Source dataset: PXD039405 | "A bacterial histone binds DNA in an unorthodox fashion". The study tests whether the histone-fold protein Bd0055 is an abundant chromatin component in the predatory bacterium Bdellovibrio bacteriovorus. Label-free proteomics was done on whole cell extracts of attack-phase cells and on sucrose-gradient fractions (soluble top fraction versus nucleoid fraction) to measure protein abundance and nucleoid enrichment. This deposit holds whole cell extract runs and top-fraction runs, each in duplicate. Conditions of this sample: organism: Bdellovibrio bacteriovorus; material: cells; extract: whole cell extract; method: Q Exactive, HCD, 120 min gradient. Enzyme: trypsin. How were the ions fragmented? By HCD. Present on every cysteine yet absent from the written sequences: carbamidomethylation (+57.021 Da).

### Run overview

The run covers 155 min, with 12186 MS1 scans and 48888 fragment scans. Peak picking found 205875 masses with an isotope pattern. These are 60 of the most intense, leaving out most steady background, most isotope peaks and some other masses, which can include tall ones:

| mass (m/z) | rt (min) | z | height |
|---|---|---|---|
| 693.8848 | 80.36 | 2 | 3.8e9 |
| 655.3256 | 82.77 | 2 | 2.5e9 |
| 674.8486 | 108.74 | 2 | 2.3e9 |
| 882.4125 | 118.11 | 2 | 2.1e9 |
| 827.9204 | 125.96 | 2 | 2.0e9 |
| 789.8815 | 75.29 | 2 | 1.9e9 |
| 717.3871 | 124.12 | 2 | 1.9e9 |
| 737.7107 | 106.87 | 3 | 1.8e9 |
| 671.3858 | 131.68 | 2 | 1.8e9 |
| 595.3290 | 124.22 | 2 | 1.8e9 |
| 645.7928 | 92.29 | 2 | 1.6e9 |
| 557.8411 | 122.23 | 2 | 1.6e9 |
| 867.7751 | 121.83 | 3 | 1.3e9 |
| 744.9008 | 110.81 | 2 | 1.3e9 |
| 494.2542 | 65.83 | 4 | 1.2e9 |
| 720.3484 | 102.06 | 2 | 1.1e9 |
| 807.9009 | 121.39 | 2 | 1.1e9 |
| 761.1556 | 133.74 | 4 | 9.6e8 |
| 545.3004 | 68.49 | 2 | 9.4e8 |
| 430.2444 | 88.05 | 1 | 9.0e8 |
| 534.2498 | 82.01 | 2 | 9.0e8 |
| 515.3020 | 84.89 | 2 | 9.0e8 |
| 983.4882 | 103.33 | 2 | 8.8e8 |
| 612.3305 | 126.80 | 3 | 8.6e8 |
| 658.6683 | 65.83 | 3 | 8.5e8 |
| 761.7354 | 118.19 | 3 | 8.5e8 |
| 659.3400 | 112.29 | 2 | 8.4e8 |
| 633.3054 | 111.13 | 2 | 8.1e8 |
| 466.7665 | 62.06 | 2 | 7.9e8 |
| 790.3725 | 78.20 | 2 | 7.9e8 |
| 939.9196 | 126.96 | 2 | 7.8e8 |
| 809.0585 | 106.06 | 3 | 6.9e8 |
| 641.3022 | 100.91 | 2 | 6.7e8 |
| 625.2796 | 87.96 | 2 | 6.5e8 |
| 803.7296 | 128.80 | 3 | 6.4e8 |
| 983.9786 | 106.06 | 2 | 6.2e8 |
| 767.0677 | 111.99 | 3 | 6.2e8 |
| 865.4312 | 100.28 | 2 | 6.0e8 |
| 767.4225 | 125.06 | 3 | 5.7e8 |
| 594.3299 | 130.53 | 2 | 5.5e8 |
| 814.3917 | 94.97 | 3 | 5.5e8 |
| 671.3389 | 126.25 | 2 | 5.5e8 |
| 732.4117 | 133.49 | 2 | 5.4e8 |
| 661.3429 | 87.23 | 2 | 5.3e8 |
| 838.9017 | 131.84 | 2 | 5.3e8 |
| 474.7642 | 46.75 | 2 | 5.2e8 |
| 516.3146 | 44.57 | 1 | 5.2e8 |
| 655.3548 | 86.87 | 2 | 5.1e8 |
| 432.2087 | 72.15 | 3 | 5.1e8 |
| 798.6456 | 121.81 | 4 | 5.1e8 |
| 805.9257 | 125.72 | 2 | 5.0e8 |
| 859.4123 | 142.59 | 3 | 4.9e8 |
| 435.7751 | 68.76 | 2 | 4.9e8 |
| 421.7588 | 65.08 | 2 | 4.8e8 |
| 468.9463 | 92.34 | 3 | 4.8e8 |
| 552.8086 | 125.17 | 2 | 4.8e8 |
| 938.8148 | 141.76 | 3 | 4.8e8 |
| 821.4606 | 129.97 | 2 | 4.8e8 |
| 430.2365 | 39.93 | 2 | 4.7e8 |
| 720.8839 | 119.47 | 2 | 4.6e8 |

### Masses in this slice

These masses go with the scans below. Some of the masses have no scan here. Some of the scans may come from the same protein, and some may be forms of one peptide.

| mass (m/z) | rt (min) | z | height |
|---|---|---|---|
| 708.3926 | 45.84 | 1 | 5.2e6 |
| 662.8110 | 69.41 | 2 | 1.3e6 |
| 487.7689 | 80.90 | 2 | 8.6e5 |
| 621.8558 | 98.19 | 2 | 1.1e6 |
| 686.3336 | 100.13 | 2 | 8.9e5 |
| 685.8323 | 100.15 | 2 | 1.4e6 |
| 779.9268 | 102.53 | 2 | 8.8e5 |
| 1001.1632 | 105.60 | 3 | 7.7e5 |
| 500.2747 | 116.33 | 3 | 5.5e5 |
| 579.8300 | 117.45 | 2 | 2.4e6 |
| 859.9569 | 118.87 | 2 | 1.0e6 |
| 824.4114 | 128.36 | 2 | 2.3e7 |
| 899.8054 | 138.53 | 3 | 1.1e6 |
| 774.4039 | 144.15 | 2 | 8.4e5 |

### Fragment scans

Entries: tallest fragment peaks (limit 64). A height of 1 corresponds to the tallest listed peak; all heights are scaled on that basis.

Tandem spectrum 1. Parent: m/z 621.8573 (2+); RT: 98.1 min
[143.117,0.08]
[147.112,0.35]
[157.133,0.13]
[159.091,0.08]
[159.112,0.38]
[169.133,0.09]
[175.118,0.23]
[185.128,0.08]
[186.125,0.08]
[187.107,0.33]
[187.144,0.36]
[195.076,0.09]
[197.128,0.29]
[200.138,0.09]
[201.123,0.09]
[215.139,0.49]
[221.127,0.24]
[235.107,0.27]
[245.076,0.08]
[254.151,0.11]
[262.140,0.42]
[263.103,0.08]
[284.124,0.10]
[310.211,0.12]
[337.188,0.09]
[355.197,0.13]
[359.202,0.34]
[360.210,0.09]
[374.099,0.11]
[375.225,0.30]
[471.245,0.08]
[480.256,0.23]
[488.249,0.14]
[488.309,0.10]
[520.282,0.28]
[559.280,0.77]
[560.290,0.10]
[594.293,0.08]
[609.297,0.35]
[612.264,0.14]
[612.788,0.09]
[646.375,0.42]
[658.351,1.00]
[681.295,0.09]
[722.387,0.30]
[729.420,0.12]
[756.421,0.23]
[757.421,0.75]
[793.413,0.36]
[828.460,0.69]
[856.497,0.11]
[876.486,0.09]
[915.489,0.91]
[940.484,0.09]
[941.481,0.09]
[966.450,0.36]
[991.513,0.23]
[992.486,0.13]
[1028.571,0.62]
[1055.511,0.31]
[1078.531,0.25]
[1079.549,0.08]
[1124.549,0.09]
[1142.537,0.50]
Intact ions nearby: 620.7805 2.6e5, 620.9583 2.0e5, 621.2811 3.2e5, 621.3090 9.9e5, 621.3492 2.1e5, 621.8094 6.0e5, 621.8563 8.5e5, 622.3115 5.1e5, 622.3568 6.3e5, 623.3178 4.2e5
Marked peaks:
175.12  y1 +R
359.20  y3 +SP
488.25  y4 +E
559.28  y5 +A
658.35  y6 +V
757.42  y7 +V
828.46  y8 +A
915.49  y9 +S
1028.57  y10 +L
215.14  b2 +LT
197.13  b2-H2O
310.21  b3-H2O
187.14  a2
201.12  internal LS
Candidates, best first:
1) LTLSAVVAESPR (99%)
Apparently also in the isolation window: VSDFM[+15.9949]SALLDK (2+, m/z 621.31): y1 147.11, b2 187.11, y2 262.14, y3 375.23, y4 488.31, y6 646.38, y7 793.41, y8 940.48, y9 1055.51, y10 1142.54

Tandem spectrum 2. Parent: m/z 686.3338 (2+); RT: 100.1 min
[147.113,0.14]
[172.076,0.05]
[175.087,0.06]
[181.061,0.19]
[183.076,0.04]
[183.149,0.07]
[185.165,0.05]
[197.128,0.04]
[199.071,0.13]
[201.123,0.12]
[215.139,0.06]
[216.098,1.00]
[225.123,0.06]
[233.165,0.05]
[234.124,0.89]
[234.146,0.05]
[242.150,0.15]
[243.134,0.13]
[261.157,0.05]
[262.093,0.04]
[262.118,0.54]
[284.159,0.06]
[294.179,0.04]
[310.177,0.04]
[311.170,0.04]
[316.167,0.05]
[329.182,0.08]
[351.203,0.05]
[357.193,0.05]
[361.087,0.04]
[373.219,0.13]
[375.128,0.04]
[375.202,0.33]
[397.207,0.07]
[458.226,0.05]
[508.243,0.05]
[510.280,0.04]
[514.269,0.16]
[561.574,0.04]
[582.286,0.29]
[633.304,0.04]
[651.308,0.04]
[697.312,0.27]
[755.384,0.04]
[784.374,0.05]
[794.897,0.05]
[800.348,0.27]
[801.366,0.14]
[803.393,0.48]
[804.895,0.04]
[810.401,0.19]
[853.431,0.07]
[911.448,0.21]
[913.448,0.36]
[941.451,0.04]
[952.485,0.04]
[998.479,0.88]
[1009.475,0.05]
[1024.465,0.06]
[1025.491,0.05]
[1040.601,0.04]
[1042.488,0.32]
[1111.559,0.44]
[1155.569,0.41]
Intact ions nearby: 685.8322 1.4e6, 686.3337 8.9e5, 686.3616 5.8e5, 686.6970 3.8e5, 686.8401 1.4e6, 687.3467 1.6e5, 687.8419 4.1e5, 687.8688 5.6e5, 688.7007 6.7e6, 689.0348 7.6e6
Marked peaks:
147.11  y1 +K
294.18  y2 +F
351.20  y3 +G
514.27  y4 +Y
800.35  y7 +DGN
913.45  y8 +L
1042.49  y9 +E
1155.57  y10 +L
216.10  b2 +SQ
329.18  b3 +L
458.23  b4 +E
1024.47  y9-H2O
633.30  y11-H2O++
199.07  b2-NH3
311.17  b3-H2O
Candidates, best first:
1) SQLELDGNYGFK via the M+1 peak (99%)

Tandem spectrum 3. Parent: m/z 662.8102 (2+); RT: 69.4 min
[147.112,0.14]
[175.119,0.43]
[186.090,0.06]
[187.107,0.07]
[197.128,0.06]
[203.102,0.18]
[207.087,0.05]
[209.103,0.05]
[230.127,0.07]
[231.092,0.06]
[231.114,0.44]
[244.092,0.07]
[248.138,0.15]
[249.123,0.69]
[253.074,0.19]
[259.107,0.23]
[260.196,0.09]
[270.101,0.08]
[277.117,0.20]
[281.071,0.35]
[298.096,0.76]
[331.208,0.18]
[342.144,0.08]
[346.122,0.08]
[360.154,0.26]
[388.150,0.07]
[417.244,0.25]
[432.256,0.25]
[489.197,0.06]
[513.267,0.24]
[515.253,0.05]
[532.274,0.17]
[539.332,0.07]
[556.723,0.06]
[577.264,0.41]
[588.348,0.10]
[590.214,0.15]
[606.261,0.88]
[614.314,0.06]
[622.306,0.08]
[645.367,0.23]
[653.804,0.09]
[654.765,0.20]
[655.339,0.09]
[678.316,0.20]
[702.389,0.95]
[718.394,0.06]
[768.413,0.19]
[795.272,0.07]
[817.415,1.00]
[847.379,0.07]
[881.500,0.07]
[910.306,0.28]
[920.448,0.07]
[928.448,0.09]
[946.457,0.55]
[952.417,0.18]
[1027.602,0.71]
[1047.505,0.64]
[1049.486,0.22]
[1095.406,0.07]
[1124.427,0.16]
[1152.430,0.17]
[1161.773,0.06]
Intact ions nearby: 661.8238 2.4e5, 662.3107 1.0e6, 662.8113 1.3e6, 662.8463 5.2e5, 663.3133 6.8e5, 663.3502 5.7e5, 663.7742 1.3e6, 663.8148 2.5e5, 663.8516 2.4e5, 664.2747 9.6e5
Marked peaks:
175.12  y1 +R
331.21  y3 +GV
432.26  y4 +T
588.35  y6 +GV
645.37  y7 +G
702.39  y8 +G
817.42  y9 +D
946.46  y10 +E
1047.51  y11 +T
277.12  b2 +EF
928.45  y10-H2O
515.25  y11-H2O++
259.11  b2-H2O
360.15  b3-H2O
489.20  b4-H2O
249.12  a2
653.80  p-NH3++
346.12  internal TED
Candidates, best first:
1) EFTEDGGGVTGVR via the M+1 peak (90%)

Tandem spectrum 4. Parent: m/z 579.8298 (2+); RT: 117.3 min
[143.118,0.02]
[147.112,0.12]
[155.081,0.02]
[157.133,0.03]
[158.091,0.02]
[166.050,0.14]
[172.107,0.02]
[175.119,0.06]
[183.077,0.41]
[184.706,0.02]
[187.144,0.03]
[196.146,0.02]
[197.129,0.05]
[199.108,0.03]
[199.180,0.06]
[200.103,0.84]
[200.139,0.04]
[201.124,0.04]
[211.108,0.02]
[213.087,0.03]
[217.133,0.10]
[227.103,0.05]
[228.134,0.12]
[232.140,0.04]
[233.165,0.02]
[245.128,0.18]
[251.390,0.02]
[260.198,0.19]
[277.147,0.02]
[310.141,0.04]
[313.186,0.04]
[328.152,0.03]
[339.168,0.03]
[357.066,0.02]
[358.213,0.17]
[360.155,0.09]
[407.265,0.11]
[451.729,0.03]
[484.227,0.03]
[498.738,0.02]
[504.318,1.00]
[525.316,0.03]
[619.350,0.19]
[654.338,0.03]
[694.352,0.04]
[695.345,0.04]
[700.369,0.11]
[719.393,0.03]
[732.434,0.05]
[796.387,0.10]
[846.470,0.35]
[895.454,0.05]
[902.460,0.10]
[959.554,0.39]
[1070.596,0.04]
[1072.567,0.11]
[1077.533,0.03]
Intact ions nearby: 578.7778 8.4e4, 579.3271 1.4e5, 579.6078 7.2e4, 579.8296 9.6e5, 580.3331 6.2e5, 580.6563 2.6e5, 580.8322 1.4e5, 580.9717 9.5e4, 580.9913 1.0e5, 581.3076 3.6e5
Marked peaks:
147.11  y1 +K
260.20  y2 +L
407.27  y3 +F
504.32  y4 +P
619.35  y5 +D
732.43  y6 +I
846.47  y7 +N
959.55  y8 +I
200.10  b2 +AQ
313.19  b3 +I
1070.60  y9-NH3
183.08  b2-NH3
172.11  a2
200.14  internal IN-CO
213.09  internal DP
217.13  internal PF-CO
228.13  internal IN
245.13  internal PF
358.21  internal PFL
360.16  internal DPF
Candidates, best first:
1) AQINIDPFLK (99%)

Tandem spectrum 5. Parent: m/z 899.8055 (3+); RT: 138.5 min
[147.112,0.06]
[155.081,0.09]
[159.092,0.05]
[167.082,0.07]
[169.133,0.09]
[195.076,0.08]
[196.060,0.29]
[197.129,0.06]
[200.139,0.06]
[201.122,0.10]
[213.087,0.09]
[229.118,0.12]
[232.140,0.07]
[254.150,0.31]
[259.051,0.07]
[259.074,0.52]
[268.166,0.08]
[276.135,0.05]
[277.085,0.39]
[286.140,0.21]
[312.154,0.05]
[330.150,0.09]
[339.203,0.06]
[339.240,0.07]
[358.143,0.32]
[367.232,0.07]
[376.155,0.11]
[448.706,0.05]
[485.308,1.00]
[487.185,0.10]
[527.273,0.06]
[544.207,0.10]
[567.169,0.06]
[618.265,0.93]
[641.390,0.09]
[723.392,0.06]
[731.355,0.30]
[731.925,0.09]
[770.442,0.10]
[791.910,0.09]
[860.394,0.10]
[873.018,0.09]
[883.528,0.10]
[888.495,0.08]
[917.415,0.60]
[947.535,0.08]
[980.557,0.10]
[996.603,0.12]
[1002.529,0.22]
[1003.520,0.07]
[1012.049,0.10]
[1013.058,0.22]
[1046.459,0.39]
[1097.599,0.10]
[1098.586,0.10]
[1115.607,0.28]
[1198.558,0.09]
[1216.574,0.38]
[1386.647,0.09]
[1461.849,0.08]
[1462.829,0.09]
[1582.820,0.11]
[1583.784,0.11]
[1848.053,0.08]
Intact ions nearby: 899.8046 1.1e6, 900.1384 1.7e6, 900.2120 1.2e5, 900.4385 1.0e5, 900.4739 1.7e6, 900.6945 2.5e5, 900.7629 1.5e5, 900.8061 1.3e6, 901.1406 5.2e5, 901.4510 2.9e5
Marked peaks:
232.14  y2 +GR
618.27  y5 +PCE
731.36  y6 +L
860.39  y7 +E
917.42  y8 +G
1046.46  y9 +E
1216.57  y11 +GL
1386.65  y13 +GI
1582.82  y15 +PV
791.91  y15++
888.50  b8
1002.53  b9 +N
1115.61  b10 +I
1198.56  y11-H2O
1097.60  b10-H2O
1098.59  b10-NH3
254.15  internal PVG
367.23  internal IPVG
Candidates, best first:
1) LFQSLDLANIPVGIGLEGELPCEGR (90%)

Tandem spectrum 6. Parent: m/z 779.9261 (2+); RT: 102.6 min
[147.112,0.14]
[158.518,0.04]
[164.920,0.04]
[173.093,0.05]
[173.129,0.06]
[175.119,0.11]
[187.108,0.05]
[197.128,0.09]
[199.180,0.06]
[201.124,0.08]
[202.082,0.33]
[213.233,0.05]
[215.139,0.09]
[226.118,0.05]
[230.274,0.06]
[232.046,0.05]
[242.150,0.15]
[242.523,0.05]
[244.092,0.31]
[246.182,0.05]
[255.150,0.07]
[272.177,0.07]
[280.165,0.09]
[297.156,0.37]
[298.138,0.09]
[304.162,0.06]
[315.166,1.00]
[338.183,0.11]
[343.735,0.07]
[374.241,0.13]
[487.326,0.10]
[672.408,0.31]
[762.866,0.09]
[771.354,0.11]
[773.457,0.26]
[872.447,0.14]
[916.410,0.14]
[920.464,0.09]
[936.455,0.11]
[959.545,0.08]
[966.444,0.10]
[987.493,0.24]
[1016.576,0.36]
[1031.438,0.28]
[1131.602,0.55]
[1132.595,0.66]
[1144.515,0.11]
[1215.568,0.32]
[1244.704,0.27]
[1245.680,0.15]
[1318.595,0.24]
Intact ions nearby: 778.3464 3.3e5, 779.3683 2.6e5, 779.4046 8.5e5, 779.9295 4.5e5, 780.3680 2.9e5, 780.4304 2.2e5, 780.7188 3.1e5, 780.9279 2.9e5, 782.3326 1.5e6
Marked peaks:
147.11  y1 +K
246.18  y2 +V
374.24  y3 +Q
487.33  y4 +L
672.41  y6 +GQ
773.46  y7 +T
959.55  y9 +SV
1016.58  y10 +G
1131.60  y11 +D
1244.70  y12 +I
202.08  b2 +NS
315.17  b3 +L
297.16  b3-H2O
298.14  b3-NH3
173.13  internal SL-CO
187.11  internal SV
201.12  internal SL
242.15  internal QL
Candidates, best first:
1) NSLIDGSVTGQLQVK (99%)

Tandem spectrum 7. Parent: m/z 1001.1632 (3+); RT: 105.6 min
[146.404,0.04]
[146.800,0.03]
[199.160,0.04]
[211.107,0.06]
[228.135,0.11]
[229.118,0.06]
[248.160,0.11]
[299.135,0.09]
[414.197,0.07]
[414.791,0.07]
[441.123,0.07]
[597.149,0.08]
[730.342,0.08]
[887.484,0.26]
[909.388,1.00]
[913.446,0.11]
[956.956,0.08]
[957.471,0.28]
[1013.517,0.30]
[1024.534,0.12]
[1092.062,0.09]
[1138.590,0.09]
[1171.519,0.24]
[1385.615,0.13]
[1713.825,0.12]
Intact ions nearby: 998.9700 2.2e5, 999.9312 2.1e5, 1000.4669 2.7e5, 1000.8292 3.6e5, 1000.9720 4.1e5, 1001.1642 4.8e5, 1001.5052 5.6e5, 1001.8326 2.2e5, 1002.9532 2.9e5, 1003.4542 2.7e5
Marked peaks:
248.16  y2 +TK
887.48  y9
1024.53  y10 +H
1138.59  y11 +N
913.45  y17++
1013.52  y19++ +IS
228.14  b2 +VQ
414.20  b4 +GE
211.11  b2-NH3
Candidates, best first:
1) VQGEYQNGVISLSEMQVNHPAGEATLTK via the M+1 peak (80%)
2) VQGEYQN[+0.9840]GVISLSEMQVNHPAGEATLTK (5%)
The extra dalton could be deamidation or an isotope peak.

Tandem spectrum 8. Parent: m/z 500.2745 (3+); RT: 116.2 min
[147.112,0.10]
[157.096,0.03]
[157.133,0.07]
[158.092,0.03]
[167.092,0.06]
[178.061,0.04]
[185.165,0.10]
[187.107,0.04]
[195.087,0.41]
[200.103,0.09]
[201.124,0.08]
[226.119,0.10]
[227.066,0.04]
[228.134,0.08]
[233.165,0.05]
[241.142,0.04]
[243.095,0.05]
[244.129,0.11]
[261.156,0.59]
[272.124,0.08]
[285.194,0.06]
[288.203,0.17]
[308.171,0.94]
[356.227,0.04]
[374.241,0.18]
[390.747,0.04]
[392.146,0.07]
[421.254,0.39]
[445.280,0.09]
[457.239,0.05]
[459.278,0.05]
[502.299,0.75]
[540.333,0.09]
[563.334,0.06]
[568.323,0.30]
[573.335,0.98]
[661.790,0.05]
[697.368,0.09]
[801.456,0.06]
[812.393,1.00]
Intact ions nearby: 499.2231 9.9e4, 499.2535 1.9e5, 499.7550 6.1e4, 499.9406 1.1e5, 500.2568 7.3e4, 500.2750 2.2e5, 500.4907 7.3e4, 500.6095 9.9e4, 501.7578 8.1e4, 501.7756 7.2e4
Marked peaks:
147.11  y1 +K
261.16  y2 +N
374.24  y3 +I
445.28  y4 +A
502.30  y5 +G
573.34  y6 +A
801.46  y8 +DI
195.09  b2 +GH
308.17  b3 +L
421.25  b4 +I
568.32  b5 +F
697.37  b6 +E
812.39  b7 +D
244.13  y2-NH3
356.23  y3-H2O
457.24  y9-NH3++
167.09  a2
540.33  a5
200.10  internal AGA
228.13  internal IN
392.15  internal FED
Candidates, best first:
1) GHLIFEDIAGAINK via the M+1 peak (99%)

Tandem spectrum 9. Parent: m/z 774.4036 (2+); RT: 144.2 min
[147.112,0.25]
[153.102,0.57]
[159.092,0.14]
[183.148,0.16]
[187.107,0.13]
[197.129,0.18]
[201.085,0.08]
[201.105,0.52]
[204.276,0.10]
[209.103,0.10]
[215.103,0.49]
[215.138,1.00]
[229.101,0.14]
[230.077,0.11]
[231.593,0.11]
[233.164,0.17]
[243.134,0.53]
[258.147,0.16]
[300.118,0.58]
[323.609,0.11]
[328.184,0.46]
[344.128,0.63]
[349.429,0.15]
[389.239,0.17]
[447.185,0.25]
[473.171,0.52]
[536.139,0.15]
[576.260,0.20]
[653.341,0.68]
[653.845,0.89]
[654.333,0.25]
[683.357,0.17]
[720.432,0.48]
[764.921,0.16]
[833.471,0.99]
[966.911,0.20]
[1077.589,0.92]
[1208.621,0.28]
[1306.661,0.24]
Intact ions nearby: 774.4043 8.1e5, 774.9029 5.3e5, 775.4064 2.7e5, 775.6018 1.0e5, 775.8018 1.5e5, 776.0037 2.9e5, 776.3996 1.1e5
Marked peaks:
147.11  y1 +K
389.24  y3 +LE
720.43  y6 +FAI
1077.59  y9 +DEI
1208.62  y10 +M
653.34  y11++ +P
243.13  b2 +EL
258.15  y2-H2O
215.14  a2
344.13  internal PMD
473.17  internal PMDE
653.85  y11++ 13C
Candidates, best first:
1) ELPMDEIFAILEK (99%)

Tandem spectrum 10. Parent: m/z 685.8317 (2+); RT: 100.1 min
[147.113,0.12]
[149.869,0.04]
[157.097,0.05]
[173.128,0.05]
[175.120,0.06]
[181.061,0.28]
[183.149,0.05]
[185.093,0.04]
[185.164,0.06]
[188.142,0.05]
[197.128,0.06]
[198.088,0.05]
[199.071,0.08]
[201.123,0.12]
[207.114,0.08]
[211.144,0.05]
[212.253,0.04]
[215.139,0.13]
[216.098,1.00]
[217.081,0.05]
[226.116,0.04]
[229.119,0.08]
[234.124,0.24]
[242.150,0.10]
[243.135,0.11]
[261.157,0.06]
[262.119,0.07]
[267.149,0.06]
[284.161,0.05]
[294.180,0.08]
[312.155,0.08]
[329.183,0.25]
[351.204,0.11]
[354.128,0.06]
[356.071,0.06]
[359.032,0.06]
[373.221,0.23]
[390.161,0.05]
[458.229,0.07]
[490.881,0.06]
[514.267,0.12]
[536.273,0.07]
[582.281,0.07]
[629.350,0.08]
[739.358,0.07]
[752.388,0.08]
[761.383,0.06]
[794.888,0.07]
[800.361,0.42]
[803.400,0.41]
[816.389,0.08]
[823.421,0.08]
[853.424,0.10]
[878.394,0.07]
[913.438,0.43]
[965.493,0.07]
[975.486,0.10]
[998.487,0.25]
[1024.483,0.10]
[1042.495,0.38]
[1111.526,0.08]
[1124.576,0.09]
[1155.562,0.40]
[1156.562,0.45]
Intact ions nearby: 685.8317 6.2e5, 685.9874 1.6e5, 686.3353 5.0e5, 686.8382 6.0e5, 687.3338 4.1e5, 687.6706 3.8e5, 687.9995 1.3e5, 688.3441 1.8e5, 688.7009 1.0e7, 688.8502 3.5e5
Marked peaks:
147.11  y1 +K
294.18  y2 +F
351.20  y3 +G
514.27  y4 +Y
800.36  y7 +DGN
913.44  y8 +L
1042.50  y9 +E
1155.56  y10 +L
216.10  b2 +SQ
329.18  b3 +L
458.23  b4 +E
1024.48  y9-H2O
198.09  b2-H2O
199.07  b2-NH3
312.16  b3-NH3
201.12  internal LD-CO
215.14  internal LE-CO
229.12  internal LD
242.15  internal QL
243.14  internal LE
1156.56  y10 13C
Candidates, best first:
1) SQLELDGNYGFK (99%)

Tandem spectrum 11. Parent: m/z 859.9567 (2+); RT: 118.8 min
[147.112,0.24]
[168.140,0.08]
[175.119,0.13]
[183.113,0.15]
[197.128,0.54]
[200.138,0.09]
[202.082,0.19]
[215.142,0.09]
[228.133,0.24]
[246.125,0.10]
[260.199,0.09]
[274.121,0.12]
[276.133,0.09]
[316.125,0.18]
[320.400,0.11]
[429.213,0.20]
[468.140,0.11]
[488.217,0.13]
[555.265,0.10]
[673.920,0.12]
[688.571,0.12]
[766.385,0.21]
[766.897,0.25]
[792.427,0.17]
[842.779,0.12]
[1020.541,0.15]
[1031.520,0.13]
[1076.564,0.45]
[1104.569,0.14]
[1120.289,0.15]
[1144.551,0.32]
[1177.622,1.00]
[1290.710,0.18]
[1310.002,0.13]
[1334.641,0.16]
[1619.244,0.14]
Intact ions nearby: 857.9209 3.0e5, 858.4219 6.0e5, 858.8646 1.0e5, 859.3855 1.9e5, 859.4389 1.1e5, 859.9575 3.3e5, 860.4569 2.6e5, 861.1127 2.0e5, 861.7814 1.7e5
Marked peaks:
147.11  y1 +K
260.20  y2 +L
792.43  y7
1076.56  y10 +GNL
1177.62  y11 +T
1290.71  y12 +I
228.13  b2 +IN
429.21  b4 +SN
200.14  a2
316.13  internal NSN
Candidates, best first:
1) INSNITGNLNFAAELK (90%)

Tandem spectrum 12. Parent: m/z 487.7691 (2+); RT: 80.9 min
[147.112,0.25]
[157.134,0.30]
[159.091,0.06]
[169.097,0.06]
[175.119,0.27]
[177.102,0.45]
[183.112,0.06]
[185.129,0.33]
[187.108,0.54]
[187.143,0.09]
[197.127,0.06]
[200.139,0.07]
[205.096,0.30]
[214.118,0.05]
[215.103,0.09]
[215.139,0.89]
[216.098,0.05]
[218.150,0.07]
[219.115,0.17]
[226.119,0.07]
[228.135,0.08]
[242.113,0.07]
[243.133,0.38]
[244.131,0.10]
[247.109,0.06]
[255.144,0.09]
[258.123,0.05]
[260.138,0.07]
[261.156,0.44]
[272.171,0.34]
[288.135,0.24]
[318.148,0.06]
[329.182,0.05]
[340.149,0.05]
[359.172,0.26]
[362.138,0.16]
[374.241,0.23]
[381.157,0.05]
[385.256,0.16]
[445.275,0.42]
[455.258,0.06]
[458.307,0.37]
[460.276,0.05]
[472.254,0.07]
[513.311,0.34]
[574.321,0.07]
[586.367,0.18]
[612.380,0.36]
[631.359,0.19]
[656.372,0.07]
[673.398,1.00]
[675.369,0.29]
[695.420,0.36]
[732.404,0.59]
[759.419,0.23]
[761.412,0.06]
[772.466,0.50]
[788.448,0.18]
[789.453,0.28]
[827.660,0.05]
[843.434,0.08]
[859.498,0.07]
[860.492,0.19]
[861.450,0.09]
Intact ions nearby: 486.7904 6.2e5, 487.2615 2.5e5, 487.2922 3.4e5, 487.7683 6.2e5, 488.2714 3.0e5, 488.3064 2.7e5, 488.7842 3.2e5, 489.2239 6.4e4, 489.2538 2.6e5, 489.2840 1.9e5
Marked peaks:
147.11  y1 +K
261.16  y2 +N
374.24  y3 +L
445.28  y4 +A
631.36  y5 +W
732.40  y6 +T
861.45  y7 +E
243.13  b2 +LE
244.13  y2-NH3
843.43  y7-H2O
215.14  a2
359.17  internal TWA
472.25  internal TWAL
159.09  imm(W)
Candidates, best first:
1) LETWALNK (99%)
Apparently also in the isolation window: LALTNLEAK (2+, m/z 486.79): b2 185.13, y2 218.15, y4 460.28, y5 574.32, y6 675.37, y7 788.45

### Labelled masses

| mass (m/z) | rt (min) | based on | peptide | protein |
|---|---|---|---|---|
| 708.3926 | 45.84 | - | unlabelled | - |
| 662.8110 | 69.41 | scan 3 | EFTEDGGGVTGVR via the M+1 peak | Translocation and assembly module TamB C-terminal domain-containing protein (Q6MKB2) |
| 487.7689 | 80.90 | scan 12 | LETWALNK | Translocation and assembly module TamB C-terminal domain-containing protein (Q6MKB2) |
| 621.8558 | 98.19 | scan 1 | LTLSAVVAESPR | Translocation and assembly module TamB C-terminal domain-containing protein (Q6MKB2) |
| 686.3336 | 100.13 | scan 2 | SQLELDGNYGFK via the M+1 peak | Translocation and assembly module TamB C-terminal domain-containing protein (Q6MKB2) |
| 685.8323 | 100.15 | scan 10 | SQLELDGNYGFK | Translocation and assembly module TamB C-terminal domain-containing protein (Q6MKB2) |
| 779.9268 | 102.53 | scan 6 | NSLIDGSVTGQLQVK | Translocation and assembly module TamB C-terminal domain-containing protein (Q6MKB2) |
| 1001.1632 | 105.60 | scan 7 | VQGEYQNGVISLSEMQVNHPAGEATLTK via the M+1 peak (uncertain) | Translocation and assembly module TamB C-terminal domain-containing protein (Q6MKB2) |
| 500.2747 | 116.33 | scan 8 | GHLIFEDIAGAINK via the M+1 peak | Translocation and assembly module TamB C-terminal domain-containing protein (Q6MKB2) |
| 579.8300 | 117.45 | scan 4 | AQINIDPFLK | Translocation and assembly module TamB C-terminal domain-containing protein (Q6MKB2) |
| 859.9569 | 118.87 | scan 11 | INSNITGNLNFAAELK | Translocation and assembly module TamB C-terminal domain-containing protein (Q6MKB2) |
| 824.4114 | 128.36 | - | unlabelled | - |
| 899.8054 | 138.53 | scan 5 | LFQSLDLANIPVGIGLEGELPCEGR | Translocation and assembly module TamB C-terminal domain-containing protein (Q6MKB2) |
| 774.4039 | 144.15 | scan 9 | ELPMDEIFAILEK | Translocation and assembly module TamB C-terminal domain-containing protein (Q6MKB2) |

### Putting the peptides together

- Scans 1, 2, 3, 4, 5, 6, 7, 8, 9, 10, 11 and 12: 11 peptides of Translocation and assembly module TamB C-terminal domain-containing protein (Bd2494, Q6MKB2). These scans cover residues 30-37, 103-124, 131-143, 319-358, 371-395, 540-553, 694-709, 1035-1047 and 1080-1094 of its 1322 residues.